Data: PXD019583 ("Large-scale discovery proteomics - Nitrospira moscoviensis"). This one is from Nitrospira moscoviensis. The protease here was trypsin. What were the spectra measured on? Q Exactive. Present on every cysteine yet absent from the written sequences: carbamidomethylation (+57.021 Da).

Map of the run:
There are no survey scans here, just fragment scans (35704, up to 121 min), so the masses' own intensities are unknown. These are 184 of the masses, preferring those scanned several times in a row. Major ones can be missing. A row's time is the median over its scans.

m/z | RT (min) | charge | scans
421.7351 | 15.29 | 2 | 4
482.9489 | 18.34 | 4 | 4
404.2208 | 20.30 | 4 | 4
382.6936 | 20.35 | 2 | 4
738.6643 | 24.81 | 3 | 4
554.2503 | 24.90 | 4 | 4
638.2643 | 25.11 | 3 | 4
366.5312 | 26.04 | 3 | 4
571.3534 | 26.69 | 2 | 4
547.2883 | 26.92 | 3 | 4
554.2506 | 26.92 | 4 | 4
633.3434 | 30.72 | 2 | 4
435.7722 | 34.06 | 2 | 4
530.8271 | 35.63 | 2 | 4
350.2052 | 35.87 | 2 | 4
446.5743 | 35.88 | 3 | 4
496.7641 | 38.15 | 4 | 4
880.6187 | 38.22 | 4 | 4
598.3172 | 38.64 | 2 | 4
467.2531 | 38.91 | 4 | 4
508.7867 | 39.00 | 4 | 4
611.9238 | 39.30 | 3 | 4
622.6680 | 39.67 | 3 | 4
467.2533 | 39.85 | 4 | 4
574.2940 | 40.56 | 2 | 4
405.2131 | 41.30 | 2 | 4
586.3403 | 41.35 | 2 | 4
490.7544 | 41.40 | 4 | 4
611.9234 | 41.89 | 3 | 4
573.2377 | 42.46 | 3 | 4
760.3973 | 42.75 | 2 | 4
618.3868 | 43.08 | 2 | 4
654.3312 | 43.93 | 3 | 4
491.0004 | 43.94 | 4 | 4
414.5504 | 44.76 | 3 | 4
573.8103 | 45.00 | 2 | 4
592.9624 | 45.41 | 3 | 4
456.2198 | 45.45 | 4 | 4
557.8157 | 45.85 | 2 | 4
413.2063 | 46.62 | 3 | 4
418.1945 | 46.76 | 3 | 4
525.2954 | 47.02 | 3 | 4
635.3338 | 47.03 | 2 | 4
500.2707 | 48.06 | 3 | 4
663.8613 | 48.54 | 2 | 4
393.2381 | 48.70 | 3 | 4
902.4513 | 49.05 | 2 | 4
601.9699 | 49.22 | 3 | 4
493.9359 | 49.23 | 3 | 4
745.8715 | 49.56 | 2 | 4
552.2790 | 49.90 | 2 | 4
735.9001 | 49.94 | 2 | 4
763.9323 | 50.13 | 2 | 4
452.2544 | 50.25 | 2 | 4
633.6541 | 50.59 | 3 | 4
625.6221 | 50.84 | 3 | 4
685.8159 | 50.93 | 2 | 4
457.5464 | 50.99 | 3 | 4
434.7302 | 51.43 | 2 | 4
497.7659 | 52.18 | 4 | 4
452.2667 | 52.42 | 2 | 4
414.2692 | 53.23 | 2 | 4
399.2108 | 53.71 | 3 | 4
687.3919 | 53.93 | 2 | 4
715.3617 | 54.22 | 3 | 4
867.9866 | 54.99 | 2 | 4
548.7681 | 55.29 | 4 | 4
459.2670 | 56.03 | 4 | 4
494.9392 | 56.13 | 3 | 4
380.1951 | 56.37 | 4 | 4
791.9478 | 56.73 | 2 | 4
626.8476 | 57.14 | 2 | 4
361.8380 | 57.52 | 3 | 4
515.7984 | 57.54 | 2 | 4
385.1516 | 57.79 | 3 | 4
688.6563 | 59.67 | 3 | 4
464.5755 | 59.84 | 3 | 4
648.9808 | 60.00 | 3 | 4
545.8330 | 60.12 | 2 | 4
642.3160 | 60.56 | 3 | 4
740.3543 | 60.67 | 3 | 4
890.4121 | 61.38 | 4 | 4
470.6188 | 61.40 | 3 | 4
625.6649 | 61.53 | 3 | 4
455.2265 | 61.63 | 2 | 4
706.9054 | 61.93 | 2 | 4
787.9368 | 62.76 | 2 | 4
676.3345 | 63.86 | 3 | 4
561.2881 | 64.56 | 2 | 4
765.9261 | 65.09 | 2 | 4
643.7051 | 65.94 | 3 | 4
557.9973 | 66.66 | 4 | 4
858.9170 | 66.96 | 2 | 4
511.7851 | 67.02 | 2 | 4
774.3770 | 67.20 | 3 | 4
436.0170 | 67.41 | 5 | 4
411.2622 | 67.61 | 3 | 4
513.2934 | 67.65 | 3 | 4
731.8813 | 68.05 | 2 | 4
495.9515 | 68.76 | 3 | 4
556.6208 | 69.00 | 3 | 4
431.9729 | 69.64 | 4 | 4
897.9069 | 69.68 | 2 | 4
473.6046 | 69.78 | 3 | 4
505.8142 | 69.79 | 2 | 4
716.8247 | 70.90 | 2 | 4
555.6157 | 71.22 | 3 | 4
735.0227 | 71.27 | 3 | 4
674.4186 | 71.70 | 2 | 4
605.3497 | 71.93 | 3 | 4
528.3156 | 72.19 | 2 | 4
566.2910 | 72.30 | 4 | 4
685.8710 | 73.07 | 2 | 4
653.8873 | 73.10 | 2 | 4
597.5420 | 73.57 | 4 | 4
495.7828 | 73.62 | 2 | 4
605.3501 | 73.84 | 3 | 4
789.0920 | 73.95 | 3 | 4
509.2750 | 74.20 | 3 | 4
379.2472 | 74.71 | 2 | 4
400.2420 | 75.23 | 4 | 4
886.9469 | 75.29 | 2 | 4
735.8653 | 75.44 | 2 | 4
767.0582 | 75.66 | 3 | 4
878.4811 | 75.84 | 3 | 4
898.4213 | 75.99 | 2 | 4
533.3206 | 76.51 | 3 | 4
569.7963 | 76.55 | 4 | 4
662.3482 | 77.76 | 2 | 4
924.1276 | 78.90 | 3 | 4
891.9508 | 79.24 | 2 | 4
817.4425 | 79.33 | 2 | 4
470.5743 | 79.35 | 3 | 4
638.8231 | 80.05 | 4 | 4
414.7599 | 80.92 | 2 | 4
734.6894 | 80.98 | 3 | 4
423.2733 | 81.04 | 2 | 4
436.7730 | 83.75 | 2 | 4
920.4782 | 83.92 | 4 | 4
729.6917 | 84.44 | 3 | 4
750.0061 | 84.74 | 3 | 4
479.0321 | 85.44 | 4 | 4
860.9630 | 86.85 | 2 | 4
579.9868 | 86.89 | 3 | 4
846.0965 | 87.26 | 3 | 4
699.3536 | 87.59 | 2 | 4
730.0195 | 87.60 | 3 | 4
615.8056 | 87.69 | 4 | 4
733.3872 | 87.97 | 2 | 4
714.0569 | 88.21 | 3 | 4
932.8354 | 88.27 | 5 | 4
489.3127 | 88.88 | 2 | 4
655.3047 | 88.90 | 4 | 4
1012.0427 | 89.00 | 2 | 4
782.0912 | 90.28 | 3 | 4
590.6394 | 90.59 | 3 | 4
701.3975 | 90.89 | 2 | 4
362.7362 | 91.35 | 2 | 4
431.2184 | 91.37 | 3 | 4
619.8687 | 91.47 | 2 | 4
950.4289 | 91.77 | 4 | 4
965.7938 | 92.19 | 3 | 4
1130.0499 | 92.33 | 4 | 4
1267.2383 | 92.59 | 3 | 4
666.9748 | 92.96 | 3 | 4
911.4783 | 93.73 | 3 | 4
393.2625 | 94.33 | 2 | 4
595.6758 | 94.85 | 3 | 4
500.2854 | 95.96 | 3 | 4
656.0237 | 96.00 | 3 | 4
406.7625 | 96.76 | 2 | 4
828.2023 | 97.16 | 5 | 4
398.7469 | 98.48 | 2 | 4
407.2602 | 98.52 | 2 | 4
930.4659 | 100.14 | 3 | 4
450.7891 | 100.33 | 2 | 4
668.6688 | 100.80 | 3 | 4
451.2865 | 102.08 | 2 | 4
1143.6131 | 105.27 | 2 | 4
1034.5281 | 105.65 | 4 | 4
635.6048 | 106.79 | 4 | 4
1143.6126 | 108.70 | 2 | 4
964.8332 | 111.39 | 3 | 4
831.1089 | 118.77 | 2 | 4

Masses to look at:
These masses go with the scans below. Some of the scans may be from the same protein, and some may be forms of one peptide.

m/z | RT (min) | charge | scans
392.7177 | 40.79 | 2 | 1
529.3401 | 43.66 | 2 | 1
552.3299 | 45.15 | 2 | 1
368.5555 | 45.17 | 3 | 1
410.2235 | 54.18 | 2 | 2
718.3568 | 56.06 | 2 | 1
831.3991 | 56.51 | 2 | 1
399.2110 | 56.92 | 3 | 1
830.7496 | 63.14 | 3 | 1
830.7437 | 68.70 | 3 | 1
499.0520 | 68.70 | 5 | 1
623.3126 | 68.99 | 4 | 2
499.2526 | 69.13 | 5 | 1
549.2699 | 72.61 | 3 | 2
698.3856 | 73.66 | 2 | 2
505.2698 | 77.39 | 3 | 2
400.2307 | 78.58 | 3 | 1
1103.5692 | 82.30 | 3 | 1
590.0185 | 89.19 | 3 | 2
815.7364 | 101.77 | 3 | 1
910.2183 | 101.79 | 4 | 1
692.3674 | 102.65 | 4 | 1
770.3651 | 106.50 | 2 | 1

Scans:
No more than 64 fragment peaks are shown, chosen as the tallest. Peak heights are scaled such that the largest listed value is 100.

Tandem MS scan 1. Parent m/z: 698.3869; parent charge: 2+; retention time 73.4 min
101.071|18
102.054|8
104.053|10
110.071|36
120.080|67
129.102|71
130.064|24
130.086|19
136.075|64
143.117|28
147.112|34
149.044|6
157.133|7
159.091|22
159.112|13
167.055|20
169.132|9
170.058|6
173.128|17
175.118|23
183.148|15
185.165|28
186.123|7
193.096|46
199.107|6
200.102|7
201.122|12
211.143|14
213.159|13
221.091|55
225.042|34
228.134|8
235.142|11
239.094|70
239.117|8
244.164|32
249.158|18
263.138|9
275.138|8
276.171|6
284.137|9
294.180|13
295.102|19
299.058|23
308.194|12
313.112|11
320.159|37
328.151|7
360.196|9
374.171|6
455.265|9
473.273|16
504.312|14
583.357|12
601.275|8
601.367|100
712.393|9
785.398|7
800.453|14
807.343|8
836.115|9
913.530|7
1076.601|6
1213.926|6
Putative IDs:
1) GYVYIAQPPLFK | 99%
From: DNA gyrase subunit B (gyrB, A0A0K2G792)
Fragment assignments: 101.071 = imm. Q, 120.080 = imm. F, 129.102 = y(1)-H2O, 130.086 = y(1)-NH3, 136.075 = imm. Y, 147.112 = y(1), 193.096 = a(2), 221.091 = b(2), 276.171 = y(2)-H2O, 294.180 = y(2), 308.194 = int(PPL), 320.159 = b(3), 455.265 = int(PPLF), 504.312 = y(4), 601.367 = y(5), 712.393 = y(6)-NH3, 800.453 = y(7), 1076.601 = y(9)

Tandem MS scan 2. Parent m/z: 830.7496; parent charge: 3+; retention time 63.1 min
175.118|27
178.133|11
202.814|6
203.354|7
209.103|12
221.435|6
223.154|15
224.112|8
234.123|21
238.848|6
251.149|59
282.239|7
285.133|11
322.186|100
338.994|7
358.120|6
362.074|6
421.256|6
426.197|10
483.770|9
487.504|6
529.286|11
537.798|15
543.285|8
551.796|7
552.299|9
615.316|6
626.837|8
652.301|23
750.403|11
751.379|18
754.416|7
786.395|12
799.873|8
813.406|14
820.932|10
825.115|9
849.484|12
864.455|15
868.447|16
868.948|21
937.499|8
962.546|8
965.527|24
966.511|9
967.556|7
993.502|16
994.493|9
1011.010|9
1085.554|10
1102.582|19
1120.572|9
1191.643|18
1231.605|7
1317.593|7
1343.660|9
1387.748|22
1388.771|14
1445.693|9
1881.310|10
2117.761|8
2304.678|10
Putative IDs:
1) LHANGTLHSLDVTHELVGSADFR as its M+1 isotope | 70%
2) LHAN(deam)GTLHSLDVTHELVGSADFR | 20%
Deamidation and a 13C precursor both add about 1 Da.
From: DNA gyrase subunit B (gyrB, A0A0K2G792)
Fragment assignments under the best match: 175.118 = y(1), 223.154 = a(2), 251.149 = b(2), 322.186 = b(3), 652.301 = y(6), 751.379 = y(7), 813.406 = b(15)(2+), 864.455 = y(8), 993.502 = y(9), 1231.605 = y(11), 1445.693 = y(13)

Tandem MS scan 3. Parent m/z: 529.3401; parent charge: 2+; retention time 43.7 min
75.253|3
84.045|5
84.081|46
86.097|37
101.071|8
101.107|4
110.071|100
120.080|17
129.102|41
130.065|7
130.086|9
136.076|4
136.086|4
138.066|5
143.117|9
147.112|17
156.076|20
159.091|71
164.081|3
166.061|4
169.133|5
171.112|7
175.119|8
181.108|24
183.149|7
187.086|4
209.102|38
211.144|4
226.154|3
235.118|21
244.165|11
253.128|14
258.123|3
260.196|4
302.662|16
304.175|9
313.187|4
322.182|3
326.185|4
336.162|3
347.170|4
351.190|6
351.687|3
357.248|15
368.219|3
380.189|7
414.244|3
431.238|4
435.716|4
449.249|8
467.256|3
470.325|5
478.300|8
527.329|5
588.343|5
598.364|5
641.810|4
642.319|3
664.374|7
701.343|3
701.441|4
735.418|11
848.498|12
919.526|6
Putative IDs:
1) KFQAILPLK | 99%
From: DNA gyrase subunit B (gyrB, A0A0K2G792)
Fragment assignments: 84.045 = imm. Q-NH3, 84.081 = imm. K-NH3, 86.097 = imm. L/I, 101.071 = imm. Q, 101.107 = a(1), 120.080 = imm. F, 129.102 = y(1)-H2O, 130.086 = y(1)-NH3, 147.112 = y(1), 260.196 = y(2), 357.248 = y(3), 470.325 = y(4), 588.343 = b(5), 701.441 = b(6)

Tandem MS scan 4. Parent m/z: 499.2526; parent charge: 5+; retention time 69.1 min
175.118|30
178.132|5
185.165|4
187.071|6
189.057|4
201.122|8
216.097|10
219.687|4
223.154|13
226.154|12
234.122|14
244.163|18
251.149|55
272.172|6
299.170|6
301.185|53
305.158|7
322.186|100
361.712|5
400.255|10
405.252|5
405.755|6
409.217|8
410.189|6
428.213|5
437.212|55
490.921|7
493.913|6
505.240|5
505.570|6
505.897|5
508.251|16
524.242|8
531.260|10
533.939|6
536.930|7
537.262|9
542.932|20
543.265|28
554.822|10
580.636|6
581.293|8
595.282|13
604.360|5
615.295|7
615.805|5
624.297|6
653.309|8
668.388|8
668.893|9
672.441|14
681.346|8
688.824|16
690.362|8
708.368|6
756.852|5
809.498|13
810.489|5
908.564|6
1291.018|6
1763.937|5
Putative IDs:
1) LHAN(deam)GTLHSLDVTHELVGSADFR as its M+2 isotope | 90%
From: DNA gyrase subunit B (gyrB, A0A0K2G792)
Fragment assignments: 175.118 = y(1), 187.071 = int(AN(deam)), 201.122 = int(SL), 216.097 = int(GSA), 223.154 = a(2), 251.149 = b(2), 305.158 = y(2)-NH3, 322.186 = b(3), 409.217 = a(4), 437.212 = b(4), 508.251 = y(4), 542.932 = b(15)(3+), 543.265 = b(15)(3+) isotope, 580.636 = b(16)(3+), 595.282 = b(6), 690.362 = b(7)-H2O, 708.368 = b(7)

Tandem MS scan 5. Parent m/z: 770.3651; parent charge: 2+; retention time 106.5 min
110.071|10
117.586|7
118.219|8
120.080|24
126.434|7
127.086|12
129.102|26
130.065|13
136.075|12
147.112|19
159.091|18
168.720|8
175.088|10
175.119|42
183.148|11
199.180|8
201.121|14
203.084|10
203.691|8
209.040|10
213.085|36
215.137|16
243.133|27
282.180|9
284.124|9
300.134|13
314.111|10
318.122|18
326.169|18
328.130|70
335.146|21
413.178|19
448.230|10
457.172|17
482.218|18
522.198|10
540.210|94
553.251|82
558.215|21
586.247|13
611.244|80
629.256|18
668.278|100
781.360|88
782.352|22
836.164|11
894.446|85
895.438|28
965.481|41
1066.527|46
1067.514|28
Putative IDs:
1) CALETALLDAFCR | 99%
From: Dipeptide epimerase (NITMOv2_1001, A0A0K2G907)
Fragment assignments: 120.080 = imm. F, 175.119 = y(1), 215.137 = int(LE-CO), 243.133 = int(LE), 318.122 = y(2)-NH3, 335.146 = y(2), 482.218 = y(3), 553.251 = y(4), 668.278 = y(5), 781.360 = y(6), 894.446 = y(7), 965.481 = y(8), 1066.527 = y(9)

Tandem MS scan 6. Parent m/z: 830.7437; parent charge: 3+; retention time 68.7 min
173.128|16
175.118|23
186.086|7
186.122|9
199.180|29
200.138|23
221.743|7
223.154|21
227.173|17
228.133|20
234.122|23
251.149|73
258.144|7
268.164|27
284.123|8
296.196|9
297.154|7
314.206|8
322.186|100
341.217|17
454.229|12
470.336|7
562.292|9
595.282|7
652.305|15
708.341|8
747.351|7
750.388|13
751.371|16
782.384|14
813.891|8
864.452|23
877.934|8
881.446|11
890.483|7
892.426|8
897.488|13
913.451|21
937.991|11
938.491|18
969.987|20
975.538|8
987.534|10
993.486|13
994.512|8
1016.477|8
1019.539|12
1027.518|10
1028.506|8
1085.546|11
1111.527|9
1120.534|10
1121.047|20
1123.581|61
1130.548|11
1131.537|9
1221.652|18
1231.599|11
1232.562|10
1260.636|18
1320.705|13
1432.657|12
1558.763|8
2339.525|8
Putative IDs:
1) LHAN(deam)GTLHSLDVTHELVGSADFR | 70%
From: DNA gyrase subunit B (gyrB, A0A0K2G792), if the peptide is right
Fragment assignments: 175.118 = y(1), 223.154 = a(2), 251.149 = b(2), 322.186 = b(3), 595.282 = b(6), 652.305 = y(6), 751.371 = y(7), 813.891 = b(15)(2+), 864.452 = y(8), 993.486 = y(9), 1027.518 = b(20)(2+), 1028.506 = b(10)-NH3, 1111.527 = y(21)-H2O(2+), 1120.534 = y(21)(2+), 1130.548 = y(10), 1231.599 = y(11), 1558.763 = y(14)

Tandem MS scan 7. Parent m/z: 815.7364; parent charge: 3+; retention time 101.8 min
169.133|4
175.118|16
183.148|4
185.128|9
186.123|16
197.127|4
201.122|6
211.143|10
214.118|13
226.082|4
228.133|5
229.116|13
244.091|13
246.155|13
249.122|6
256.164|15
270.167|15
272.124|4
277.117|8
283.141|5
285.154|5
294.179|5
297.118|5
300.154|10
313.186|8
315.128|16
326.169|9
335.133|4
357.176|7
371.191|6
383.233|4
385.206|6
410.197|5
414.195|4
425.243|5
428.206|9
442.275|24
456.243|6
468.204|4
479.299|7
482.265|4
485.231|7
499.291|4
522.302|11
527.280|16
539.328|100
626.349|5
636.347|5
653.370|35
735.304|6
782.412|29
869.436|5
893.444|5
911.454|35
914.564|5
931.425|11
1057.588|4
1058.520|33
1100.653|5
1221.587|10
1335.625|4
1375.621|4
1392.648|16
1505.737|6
Putative IDs:
1) GVVEAAVNEALGNYFEENPPVAR | 99%
From: DNA gyrase subunit B (gyrB, A0A0K2G792)
Fragment assignments: 169.133 = int(PV-CO), 175.118 = y(1), 185.128 = int(AL), 186.123 = int(VN-CO), 197.127 = int(PV), 201.122 = int(VE-CO), 214.118 = int(VN), 226.082 = int(NE-H2O), 229.116 = int(VE), 244.091 = int(NE), 246.155 = y(2), 249.122 = int(FE-CO), 256.164 = b(3), 270.167 = y(5)(2+), 272.124 = int(EAA), 277.117 = int(FE), 285.154 = int(AVN), 294.179 = int(PPV), 297.118 = int(NEA-H2O), 300.154 = int(VEA), 315.128 = int(NEA), 335.133 = int(GNY), 371.191 = int(VEAA), 385.206 = b(4), 414.195 = int(AVNE), 442.275 = y(4), 456.243 = b(5), 522.302 = y(5)-NH3, 527.280 = b(6), 539.328 = y(5), 626.349 = b(7), 636.347 = y(6)-NH3, 653.370 = y(6), 782.412 = y(7), 869.436 = b(9), 893.444 = y(8)-H2O, 911.454 = y(8), 1058.520 = y(9), 1221.587 = y(10), 1335.625 = y(11), 1375.621 = y(12)-NH3, 1392.648 = y(12), 1505.737 = y(13)

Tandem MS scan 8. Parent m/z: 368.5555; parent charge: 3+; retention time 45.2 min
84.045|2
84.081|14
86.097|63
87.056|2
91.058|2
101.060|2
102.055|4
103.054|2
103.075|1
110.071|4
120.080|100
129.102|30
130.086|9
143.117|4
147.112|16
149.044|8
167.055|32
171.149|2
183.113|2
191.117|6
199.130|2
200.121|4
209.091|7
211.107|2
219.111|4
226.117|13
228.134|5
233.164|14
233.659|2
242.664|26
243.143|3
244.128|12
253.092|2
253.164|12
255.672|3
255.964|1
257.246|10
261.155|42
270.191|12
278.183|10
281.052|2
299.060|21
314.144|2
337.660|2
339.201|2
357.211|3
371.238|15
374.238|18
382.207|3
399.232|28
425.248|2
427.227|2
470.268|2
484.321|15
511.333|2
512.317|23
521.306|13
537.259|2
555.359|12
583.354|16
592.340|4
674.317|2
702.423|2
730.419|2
Putative IDs:
1) LRELAFLNK | 99%
From: DNA gyrase subunit B (gyrB, A0A0K2G792)
Fragment assignments: 84.045 = imm. E-H2O, 84.081 = imm. K-NH3, 86.097 = imm. L/I, 87.056 = imm. N, 102.055 = imm. E, 120.080 = imm. F, 129.102 = y(1)-H2O, 130.086 = y(1)-NH3, 147.112 = y(1), 191.117 = b(3)-H2O(2+), 200.121 = b(3)(2+), 219.111 = int(AF), 228.134 = int(LN), 243.143 = y(2)-H2O, 244.128 = y(2)-NH3, 253.164 = b(2)-NH3, 261.155 = y(2), 270.191 = b(2), 357.211 = y(3)-NH3, 371.238 = a(3), 374.238 = y(3), 382.207 = b(3)-NH3, 399.232 = b(3), 470.268 = b(8)-H2O(2+), 484.321 = a(4), 512.317 = b(4), 521.306 = y(4), 555.359 = a(5), 583.354 = b(5), 592.340 = y(5), 702.423 = a(6), 730.419 = b(6)

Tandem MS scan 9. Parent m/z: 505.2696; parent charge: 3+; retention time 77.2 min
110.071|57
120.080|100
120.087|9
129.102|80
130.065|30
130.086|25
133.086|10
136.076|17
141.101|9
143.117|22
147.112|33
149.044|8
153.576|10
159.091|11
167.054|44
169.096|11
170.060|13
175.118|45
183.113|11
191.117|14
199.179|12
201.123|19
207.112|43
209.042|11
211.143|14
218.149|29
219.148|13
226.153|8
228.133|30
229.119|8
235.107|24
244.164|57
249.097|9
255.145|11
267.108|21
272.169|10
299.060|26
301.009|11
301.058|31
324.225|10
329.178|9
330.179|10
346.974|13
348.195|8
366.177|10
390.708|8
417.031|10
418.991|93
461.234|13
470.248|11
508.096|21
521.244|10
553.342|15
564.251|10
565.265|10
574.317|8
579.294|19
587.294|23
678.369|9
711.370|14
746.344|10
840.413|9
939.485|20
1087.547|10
Putative IDs:
1) GGIISFVEHLNEAK | 99%
From: DNA gyrase subunit B (gyrB, A0A0K2G792)
Fragment assignments: 110.071 = imm. H, 120.080 = imm. F, 129.102 = y(1)-H2O, 130.086 = y(1)-NH3, 147.112 = y(1), 201.123 = y(2)-NH3, 218.149 = y(2), 228.133 = b(3), 329.178 = y(3)-H2O, 366.177 = int(VEH), 461.234 = y(4), 470.248 = y(8)(2+), 574.317 = y(5), 587.294 = y(10)(2+), 711.370 = y(6), 840.413 = y(7), 939.485 = y(8)

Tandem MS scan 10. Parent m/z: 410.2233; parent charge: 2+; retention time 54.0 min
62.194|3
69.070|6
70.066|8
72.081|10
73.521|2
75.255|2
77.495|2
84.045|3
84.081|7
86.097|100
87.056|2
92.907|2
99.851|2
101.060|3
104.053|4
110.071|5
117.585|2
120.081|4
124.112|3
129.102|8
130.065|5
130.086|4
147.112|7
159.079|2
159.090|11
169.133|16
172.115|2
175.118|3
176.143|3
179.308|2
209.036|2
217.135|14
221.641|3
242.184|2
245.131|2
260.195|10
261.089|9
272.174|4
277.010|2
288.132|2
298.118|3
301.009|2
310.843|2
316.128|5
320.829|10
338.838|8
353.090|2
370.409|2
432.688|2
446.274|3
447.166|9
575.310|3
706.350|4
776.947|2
Putative IDs: no peptide assigned

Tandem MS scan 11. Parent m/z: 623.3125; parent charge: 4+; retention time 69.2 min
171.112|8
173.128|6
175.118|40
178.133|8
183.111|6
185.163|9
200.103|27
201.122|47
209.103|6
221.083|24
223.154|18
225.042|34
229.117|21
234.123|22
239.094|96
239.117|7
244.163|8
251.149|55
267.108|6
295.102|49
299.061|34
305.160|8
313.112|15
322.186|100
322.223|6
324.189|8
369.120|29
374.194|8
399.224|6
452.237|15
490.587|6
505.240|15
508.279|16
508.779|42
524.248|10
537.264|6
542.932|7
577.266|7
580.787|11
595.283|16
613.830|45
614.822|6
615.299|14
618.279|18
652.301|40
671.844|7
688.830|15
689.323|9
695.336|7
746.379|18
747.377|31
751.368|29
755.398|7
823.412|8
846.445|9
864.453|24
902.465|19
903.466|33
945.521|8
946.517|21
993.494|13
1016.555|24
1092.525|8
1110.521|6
Putative IDs:
1) LHAN(deam)GTLHSLDVTHELVGSADFR | 80%
From: DNA gyrase subunit B (gyrB, A0A0K2G792), if the peptide is right
Fragment assignments: 175.118 = y(1), 223.154 = a(2), 251.149 = b(2), 305.160 = y(2)-NH3, 322.186 = b(3), 399.224 = int(ELVG), 542.932 = b(15)(3+), 577.266 = b(6)-H2O, 580.787 = b(11)(2+), 595.283 = b(6), 652.301 = y(6), 671.844 = b(13)-H2O(2+), 751.368 = y(7), 823.412 = y(15)(2+), 846.445 = y(8)-H2O, 864.453 = y(8), 993.494 = y(9)

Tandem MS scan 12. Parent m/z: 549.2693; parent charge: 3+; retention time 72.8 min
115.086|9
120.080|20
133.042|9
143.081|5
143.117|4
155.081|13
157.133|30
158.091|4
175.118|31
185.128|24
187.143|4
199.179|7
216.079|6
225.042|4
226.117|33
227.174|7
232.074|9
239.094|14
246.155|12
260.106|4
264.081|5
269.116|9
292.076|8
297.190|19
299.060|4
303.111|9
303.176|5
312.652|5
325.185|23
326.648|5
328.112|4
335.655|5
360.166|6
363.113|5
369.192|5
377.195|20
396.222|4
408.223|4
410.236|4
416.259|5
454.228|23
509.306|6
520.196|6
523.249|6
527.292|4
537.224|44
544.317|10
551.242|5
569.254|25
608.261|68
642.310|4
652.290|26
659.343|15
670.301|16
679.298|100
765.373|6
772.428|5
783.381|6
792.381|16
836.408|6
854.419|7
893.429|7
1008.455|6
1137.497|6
Putative IDs:
1) IAPGAVEDTLAACMAR | 99%
From: Lipoprotein (NITMOv2_4012, A0A0K2GHH9)
Fragment assignments: 115.086 = int(AA-CO), 133.042 = imm. C(cam), 143.081 = int(AA), 155.081 = int(PG), 157.133 = a(2), 158.091 = y(1)-NH3, 175.118 = y(1), 185.128 = b(2), 226.117 = int(APG), 232.074 = int(AC), 246.155 = y(2), 264.081 = int(CM-CO), 269.116 = y(4)(2+), 292.076 = int(CM), 303.111 = int(AAC), 325.185 = int(PGAV), 360.166 = y(3)-NH3, 363.113 = int(ACM), 377.195 = y(3), 410.236 = b(5), 454.228 = int(PGAVE), 509.306 = b(6), 520.196 = y(4)-NH3, 537.224 = y(4), 569.254 = y(10)(2+), 608.261 = y(5), 679.298 = y(6), 792.381 = y(7), 836.408 = b(9)-H2O, 854.419 = b(9), 893.429 = y(8), 1008.455 = y(9), 1137.497 = y(10)

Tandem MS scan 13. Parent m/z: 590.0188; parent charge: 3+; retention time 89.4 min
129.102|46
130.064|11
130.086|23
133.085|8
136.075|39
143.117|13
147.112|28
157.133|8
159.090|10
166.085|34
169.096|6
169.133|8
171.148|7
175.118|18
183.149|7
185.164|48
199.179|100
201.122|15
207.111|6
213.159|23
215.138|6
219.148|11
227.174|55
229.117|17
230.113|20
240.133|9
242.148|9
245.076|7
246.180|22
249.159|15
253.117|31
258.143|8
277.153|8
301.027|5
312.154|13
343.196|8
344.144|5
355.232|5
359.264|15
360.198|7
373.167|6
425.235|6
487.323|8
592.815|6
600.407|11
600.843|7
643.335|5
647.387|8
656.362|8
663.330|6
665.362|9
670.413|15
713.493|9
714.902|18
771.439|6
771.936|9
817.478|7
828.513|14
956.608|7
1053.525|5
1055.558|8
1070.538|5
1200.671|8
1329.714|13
Putative IDs:
1) ILIVEDEKDILQLVK | 99%
From: DNA-binding response regulator in two-component regulatory system with PhoR (Or CreC) (phoB, A0A0K2G852)
Fragment assignments: 129.102 = y(1)-H2O, 130.086 = y(1)-NH3, 147.112 = y(1), 199.179 = a(2), 227.174 = b(2), 246.180 = y(2), 344.144 = int(VED), 355.232 = int(ILQ), 359.264 = y(3), 487.323 = y(4), 600.407 = y(5), 600.843 = y(10)(2+), 656.362 = y(11)-H2O(2+), 665.362 = y(11)(2+), 713.493 = y(6), 714.902 = y(12)(2+), 771.439 = y(13)(2+), 771.936 = y(13)(2+) isotope, 828.513 = y(7), 956.608 = y(8), 1055.558 = b(9), 1200.671 = y(10), 1329.714 = y(11)

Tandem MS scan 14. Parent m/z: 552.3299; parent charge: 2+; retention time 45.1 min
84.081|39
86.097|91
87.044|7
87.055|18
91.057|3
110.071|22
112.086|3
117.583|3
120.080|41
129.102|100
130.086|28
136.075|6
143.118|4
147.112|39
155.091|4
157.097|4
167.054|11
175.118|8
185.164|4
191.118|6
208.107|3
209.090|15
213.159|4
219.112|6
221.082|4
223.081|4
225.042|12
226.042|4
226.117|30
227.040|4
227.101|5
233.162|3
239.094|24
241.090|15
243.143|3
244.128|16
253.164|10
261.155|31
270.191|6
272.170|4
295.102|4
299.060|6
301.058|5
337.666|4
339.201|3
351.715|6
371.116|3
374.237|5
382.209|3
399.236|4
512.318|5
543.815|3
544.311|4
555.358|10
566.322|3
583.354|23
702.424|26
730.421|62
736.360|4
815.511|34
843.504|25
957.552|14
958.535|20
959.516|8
The same neutral mass as scan 8, at another charge and at about the same time. Recurring here: that scan's b(2), b(3), b(4), b(5), b(6), y(1), y(2) and y(3).
Putative IDs:
1) LRELAFLNK | 99%
From: DNA gyrase subunit B (gyrB, A0A0K2G792)
Fragment assignments: 84.081 = imm. K-NH3, 86.097 = imm. L/I, 87.055 = imm. N, 112.086 = imm. R-NH3, 120.080 = imm. F, 129.102 = y(1)-H2O, 130.086 = y(1)-NH3, 147.112 = y(1), 191.118 = int(AF-CO), 219.112 = int(AF), 243.143 = y(2)-H2O, 244.128 = y(2)-NH3, 253.164 = b(2)-NH3, 261.155 = y(2), 270.191 = b(2), 374.237 = y(3), 382.209 = b(3)-NH3, 399.236 = b(3), 512.318 = b(4), 543.815 = precursor-NH3(2+), 555.358 = a(5), 566.322 = b(5)-NH3, 583.354 = b(5), 702.424 = a(6), 730.421 = b(6), 815.511 = a(7), 843.504 = b(7), 957.552 = b(8)

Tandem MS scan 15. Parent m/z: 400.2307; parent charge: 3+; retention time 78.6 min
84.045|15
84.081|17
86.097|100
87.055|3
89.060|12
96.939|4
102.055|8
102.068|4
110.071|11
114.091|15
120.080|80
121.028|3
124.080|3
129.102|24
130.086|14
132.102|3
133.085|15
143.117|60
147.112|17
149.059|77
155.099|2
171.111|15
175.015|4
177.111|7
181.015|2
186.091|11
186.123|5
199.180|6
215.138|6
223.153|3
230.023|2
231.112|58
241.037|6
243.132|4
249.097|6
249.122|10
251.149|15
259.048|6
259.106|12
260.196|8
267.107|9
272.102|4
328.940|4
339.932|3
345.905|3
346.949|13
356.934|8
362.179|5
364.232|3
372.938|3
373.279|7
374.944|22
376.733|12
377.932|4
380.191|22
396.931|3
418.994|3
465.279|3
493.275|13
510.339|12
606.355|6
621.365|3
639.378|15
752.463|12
Putative IDs:
1) EFGLLEHLLK | 99%
From: DNA-binding response regulator in two-component regulatory system with PhoR (Or CreC) (phoB, A0A0K2G852)
Fragment assignments: 84.045 = imm. E-H2O, 84.081 = imm. K-NH3, 86.097 = imm. L/I, 102.055 = a(1), 110.071 = imm. H, 120.080 = imm. F, 129.102 = y(1)-H2O, 130.086 = y(1)-NH3, 147.112 = y(1), 249.122 = a(2), 259.106 = b(2)-H2O, 260.196 = y(2), 362.179 = int(LEH-H2O), 364.232 = int(HLL), 373.279 = y(3), 376.733 = y(6)(2+), 380.191 = int(LEH), 493.275 = int(LLEH), 510.339 = y(4), 621.365 = y(5)-H2O, 639.378 = y(5), 752.463 = y(6)

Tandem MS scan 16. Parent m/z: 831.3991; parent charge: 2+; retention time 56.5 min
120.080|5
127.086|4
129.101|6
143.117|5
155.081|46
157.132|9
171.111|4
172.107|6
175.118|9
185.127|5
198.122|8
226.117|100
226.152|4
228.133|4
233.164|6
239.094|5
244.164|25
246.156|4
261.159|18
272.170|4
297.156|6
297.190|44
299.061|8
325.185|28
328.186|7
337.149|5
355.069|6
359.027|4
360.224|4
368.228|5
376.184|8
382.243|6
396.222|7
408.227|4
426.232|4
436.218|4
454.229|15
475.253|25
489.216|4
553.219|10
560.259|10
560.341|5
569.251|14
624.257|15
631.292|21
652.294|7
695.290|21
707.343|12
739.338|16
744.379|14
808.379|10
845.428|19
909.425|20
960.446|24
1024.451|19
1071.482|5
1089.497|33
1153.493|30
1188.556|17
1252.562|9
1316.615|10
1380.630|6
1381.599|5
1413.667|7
Compared with scan 12, the neutral mass is about 16.00 Da heavier. Shared peaks include scan 12's b(2), y(1) and y(2). Moved by the same mass: scan 12's y(4) to 553.219, y(5) to 624.257, y(6) to 695.290, y(7) to 808.379, y(8) to 909.425.
Putative IDs:
1) IAPGAVEDTLAACM(ox)AR | 99%
From: Lipoprotein (NITMOv2_4012, A0A0K2GHH9)
Fragment assignments: 157.132 = a(2), 175.118 = y(1), 185.127 = b(2), 226.117 = int(APG), 228.133 = int(GAV), 246.156 = y(2), 297.156 = int(APGA), 325.185 = int(PGAV), 454.229 = int(PGAVE), 553.219 = y(4), 560.259 = y(5)-CH4SO, 569.251 = int(PGAVED), 624.257 = y(5), 631.292 = y(6)-CH4SO, 695.290 = y(6), 707.343 = y(14)-CH4SO(2+), 739.338 = y(14)(2+), 744.379 = y(7)-CH4SO, 808.379 = y(7), 845.428 = y(8)-CH4SO, 909.425 = y(8), 960.446 = y(9)-CH4SO, 1024.451 = y(9), 1089.497 = y(10)-CH4SO, 1153.493 = y(10), 1188.556 = y(11)-CH4SO, 1252.562 = y(11), 1316.615 = y(13)-CH4SO, 1380.630 = y(13), 1413.667 = y(14)-CH4SO

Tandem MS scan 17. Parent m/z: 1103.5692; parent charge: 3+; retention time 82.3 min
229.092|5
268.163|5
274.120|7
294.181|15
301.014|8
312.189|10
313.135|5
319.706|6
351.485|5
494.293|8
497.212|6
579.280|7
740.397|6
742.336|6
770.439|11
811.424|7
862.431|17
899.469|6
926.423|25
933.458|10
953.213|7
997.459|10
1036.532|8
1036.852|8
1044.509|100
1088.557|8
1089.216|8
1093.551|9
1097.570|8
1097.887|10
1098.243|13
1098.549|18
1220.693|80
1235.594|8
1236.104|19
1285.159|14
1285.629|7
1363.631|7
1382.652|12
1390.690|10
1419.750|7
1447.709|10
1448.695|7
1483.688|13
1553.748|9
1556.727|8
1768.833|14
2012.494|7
Putative IDs:
1) LSPTLIGRPIGDYRPLAEEMAESAPTQPAAR as its M+1 isotope | 60%
From: Dipeptide epimerase (NITMOv2_1001, A0A0K2G907), if the peptide is right
Fragment assignments: 268.163 = int(PIG), 294.181 = int(PTL-H2O), 312.189 = int(PTL), 494.293 = b(5)-H2O, 740.397 = y(7), 770.439 = b(14)(2+), 811.424 = y(8), 1036.532 = y(29)(3+), 1044.509 = y(19)(2+), 1097.570 = precursor-NH3(3+), 1098.549 = y(11), 1220.693 = b(12), 1235.594 = y(23)(2+), 1236.104 = y(23)(2+) isotope, 1447.709 = b(27)(2+), 1768.833 = y(17)

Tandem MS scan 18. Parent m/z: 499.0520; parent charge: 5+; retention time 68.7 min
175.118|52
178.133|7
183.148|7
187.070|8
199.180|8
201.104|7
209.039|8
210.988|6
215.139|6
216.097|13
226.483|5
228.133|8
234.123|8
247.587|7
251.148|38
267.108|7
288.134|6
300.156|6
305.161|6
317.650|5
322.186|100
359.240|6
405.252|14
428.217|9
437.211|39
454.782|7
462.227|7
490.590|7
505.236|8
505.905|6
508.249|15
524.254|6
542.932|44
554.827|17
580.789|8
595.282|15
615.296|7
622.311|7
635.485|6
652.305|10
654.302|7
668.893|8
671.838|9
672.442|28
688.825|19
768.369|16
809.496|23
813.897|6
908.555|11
Putative IDs:
1) LHAN(deam)GTLHSLDVTHELVGSADFR as its M+1 isotope | 90%
From: DNA gyrase subunit B (gyrB, A0A0K2G792)
Fragment assignments: 175.118 = y(1), 187.070 = int(AN(deam)), 215.139 = int(TL), 216.097 = int(GSA), 251.148 = b(2), 267.108 = int(HE), 305.161 = y(2)-NH3, 317.650 = y(6)-H2O(2+), 322.186 = b(3), 437.211 = b(4), 508.249 = y(4), 542.932 = b(15)(3+), 580.789 = b(11)(2+), 595.282 = b(6), 652.305 = y(6), 671.838 = b(13)-H2O(2+), 813.897 = b(15)(2+)

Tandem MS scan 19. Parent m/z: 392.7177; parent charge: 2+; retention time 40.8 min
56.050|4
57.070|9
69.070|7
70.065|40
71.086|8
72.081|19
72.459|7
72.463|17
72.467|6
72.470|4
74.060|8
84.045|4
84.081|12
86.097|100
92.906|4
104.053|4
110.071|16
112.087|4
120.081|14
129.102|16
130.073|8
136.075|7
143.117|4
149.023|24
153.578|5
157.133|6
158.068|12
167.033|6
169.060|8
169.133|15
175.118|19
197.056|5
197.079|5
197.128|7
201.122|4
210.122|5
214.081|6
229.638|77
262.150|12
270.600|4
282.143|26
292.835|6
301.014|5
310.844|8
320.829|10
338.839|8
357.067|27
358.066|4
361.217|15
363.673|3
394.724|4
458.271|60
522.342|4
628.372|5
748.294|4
Putative IDs:
1) (pyro)-QGLSIQR | 80%
From: DNA gyrase subunit B (gyrB, A0A0K2G792), if the peptide is right
Fragment assignments: 84.045 = a(1), 86.097 = imm. L/I, 112.087 = imm. R-NH3, 169.060 = b(2), 175.118 = y(1), 282.143 = b(3)

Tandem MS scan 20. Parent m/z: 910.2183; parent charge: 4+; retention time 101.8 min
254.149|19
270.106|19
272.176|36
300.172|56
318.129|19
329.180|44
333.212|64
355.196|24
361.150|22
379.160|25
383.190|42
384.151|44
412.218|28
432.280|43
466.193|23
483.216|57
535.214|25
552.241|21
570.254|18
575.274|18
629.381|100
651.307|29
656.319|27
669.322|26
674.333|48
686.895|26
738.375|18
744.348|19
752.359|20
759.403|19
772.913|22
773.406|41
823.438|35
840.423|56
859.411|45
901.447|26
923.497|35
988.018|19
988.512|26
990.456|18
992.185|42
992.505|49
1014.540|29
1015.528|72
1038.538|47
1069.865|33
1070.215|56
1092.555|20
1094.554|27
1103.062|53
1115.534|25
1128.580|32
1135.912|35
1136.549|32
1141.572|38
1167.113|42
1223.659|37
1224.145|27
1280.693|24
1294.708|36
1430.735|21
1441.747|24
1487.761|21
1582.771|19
Putative IDs:
1) TINTYANANDLLKETESLTGDDVREGLTAVVSVK as its M+1 isotope | 65%
2) TINTYANAN(deam)DLLKETESLTGDDVREGLTAVVSVK | 15%
3) TINTYAN(deam)ANDLLKETESLTGDDVREGLTAVVSVK | 5%
Deamidation and a 13C precursor both add about 1 Da.
From: DNA gyrase subunit B (gyrB, A0A0K2G792)
Fragment assignments under the best match: 318.129 = int(TES), 329.180 = b(3), 333.212 = y(3), 361.150 = int(NTY-H2O), 379.160 = int(NTY), 412.218 = b(4)-H2O, 432.280 = y(4), 575.274 = b(5)-H2O, 629.381 = y(12)(2+), 686.895 = y(13)(2+), 772.913 = y(15)(2+), 823.438 = y(16)(2+), 923.497 = y(18)(2+), 988.018 = y(19)(2+), 988.512 = y(19)(2+) isotope, 1015.528 = y(29)(3+), 1038.538 = y(20)(2+), 1069.865 = y(30)(3+), 1094.554 = y(21)-NH3(2+), 1103.062 = y(21)(2+), 1141.572 = y(32)(3+), 1167.113 = y(22)(2+), 1223.659 = y(23)(2+)

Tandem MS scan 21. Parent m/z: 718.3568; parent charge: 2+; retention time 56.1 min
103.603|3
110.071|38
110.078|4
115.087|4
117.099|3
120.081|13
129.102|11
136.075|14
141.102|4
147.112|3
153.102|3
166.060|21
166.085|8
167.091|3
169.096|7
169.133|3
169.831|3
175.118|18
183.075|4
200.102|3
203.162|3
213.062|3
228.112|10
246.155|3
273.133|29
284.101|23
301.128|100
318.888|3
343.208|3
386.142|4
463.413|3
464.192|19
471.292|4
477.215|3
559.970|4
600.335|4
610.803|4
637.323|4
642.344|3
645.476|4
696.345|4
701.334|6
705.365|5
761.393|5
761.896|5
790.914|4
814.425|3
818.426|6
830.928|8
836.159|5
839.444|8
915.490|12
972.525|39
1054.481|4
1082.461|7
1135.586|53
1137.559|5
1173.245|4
Putative IDs:
1) YHYGPLTMNLAR | 99%
From: DNA-binding response regulator in two-component regulatory system with PhoR (Or CreC) (phoB, A0A0K2G852)
Fragment assignments: 110.071 = imm. H, 136.075 = imm. Y, 175.118 = y(1), 246.155 = y(2), 273.133 = a(2), 301.128 = b(2), 464.192 = b(3), 705.365 = y(6), 972.525 = y(9), 1135.586 = y(10)

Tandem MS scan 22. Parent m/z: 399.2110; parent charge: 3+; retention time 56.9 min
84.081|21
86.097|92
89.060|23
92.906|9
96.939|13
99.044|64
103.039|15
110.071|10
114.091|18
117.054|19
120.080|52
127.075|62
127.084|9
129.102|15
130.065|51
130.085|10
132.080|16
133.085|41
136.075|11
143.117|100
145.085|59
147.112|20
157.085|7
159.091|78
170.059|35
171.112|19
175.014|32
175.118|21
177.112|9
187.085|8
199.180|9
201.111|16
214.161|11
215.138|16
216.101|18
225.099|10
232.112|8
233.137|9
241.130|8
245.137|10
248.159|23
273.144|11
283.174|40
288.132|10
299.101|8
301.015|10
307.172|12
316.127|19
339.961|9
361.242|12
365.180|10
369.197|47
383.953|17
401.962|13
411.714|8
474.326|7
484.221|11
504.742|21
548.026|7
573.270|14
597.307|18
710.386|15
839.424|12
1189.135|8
Putative IDs:
1) AVWELLDHGR | 99%
From: dTDP-4-dehydrorhamnose reductase (NITMOv2_4840, A0A0K2GJS6)
Fragment assignments: 86.097 = imm. L/I, 110.071 = imm. H, 143.117 = a(2), 159.091 = imm. W, 171.112 = b(2), 175.118 = y(1), 369.197 = y(3), 484.221 = y(4), 504.742 = y(8)-NH3(2+), 597.307 = y(5), 710.386 = y(6), 839.424 = y(7)

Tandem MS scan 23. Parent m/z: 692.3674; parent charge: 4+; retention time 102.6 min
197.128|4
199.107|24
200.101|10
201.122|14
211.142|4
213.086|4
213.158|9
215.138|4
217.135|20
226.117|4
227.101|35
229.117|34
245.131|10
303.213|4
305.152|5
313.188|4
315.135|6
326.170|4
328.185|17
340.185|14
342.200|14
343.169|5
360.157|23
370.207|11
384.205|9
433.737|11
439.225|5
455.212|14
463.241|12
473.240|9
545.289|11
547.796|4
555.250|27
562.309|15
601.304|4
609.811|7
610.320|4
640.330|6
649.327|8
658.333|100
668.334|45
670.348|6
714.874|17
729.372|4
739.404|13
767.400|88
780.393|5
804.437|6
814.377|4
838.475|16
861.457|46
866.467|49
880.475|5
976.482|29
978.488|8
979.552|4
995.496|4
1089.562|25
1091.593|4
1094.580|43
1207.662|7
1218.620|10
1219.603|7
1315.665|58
Putative IDs:
1) GERPDLVVLDLMLPELDGLEVCKR | 99%
From: DNA-binding response regulator in two-component regulatory system with PhoR (Or CreC) (phoB, A0A0K2G852)
Fragment assignments: 199.107 = int(PE-CO), 201.122 = int(DL-CO), 211.142 = int(LP), 213.086 = int(PD), 213.158 = int(LV), 217.135 = int(LM-CO), 227.101 = int(PE), 229.117 = int(DL), 245.131 = int(LM), 303.213 = y(2), 326.170 = y(8)(3+), 328.185 = int(DLV), 340.185 = int(LPE), 342.200 = int(LDL), 343.169 = b(3), 360.157 = int(DLM), 384.205 = b(7)(2+), 433.737 = b(8)(2+), 439.225 = y(11)(3+), 455.212 = int(PELD), 463.241 = y(3), 473.240 = int(LDLM), 545.289 = y(9)(2+), 547.796 = b(10)(2+), 555.250 = b(5), 562.309 = y(4), 609.811 = y(10)(2+), 649.327 = y(11)-H2O(2+), 658.333 = y(11)(2+), 668.334 = b(6), 714.874 = y(12)(2+), 739.404 = a(7), 767.400 = b(7), 780.393 = y(13)(2+), 804.437 = y(6), 838.475 = a(8), 861.457 = y(7), 866.467 = b(8), 976.482 = y(8), 979.552 = b(9), 1089.562 = y(9), 1094.580 = b(10), 1207.662 = b(11), 1218.620 = y(10), 1315.665 = y(11)

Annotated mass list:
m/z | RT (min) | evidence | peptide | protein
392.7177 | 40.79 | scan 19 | (pyro)-QGLSIQR (uncertain) | gyrB, if the peptide is right
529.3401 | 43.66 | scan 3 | KFQAILPLK | gyrB
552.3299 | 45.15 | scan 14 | LRELAFLNK | gyrB
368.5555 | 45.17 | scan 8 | LRELAFLNK | gyrB
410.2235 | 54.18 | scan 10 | unlabelled | -
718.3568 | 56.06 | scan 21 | YHYGPLTMNLAR | phoB
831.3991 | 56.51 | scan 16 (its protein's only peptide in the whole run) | IAPGAVEDTLAACM(ox)AR | Lipoprotein (A0A0K2GHH9) (rests on one peptide)
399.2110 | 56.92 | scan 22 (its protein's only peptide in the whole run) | AVWELLDHGR | dTDP-4-dehydrorhamnose reductase (A0A0K2GJS6) (rests on one peptide)
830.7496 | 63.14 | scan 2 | LHANGTLHSLDVTHELVGSADFR as its M+1 isotope (uncertain) | gyrB
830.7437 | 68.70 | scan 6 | LHAN(deam)GTLHSLDVTHELVGSADFR (uncertain) | gyrB, if the peptide is right
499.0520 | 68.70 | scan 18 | LHAN(deam)GTLHSLDVTHELVGSADFR as its M+1 isotope | gyrB
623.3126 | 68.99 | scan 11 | LHAN(deam)GTLHSLDVTHELVGSADFR (uncertain) | gyrB, if the peptide is right
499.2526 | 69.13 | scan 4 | LHAN(deam)GTLHSLDVTHELVGSADFR as its M+2 isotope | gyrB
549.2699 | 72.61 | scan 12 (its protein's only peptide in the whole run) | IAPGAVEDTLAACMAR | Lipoprotein (A0A0K2GHH9) (rests on one peptide)
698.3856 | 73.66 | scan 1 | GYVYIAQPPLFK | gyrB
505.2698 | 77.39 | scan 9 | GGIISFVEHLNEAK | gyrB
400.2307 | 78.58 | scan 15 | EFGLLEHLLK | phoB
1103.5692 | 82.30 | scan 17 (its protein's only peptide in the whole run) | LSPTLIGRPIGDYRPLAEEMAESAPTQPAAR as its M+1 isotope (uncertain) | Dipeptide epimerase (A0A0K2G907), if the peptide is right (rests on one peptide)
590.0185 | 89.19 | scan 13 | ILIVEDEKDILQLVK | phoB
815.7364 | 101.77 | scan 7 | GVVEAAVNEALGNYFEENPPVAR | gyrB
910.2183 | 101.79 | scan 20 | TINTYANANDLLKETESLTGDDVREGLTAVVSVK as its M+1 isotope (uncertain) | gyrB
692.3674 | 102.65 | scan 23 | GERPDLVVLDLMLPELDGLEVCKR | phoB
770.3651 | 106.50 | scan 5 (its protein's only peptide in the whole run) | CALETALLDAFCR | Dipeptide epimerase (A0A0K2G907) (rests on one peptide)

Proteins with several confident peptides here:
- Scans 1, 2, 3, 4, 7, 8, 9, 14, 18 and 20: 7 peptides of DNA gyrase subunit B (gyrB, A0A0K2G792). These scans cover residues 199-207, 230-243, 301-334, 355-377, 447-455, 543-554 and 684-706 of its 822 residues. Scans 6, 11 and 19 may belong here too.
- Scans 13, 15, 21 and 23: 4 peptides of DNA-binding response regulator in two-component regulatory system with PhoR (Or CreC) (phoB, A0A0K2G852). These scans cover residues 9-23, 48-71, 138-149 and 165-174 of its 236 residues.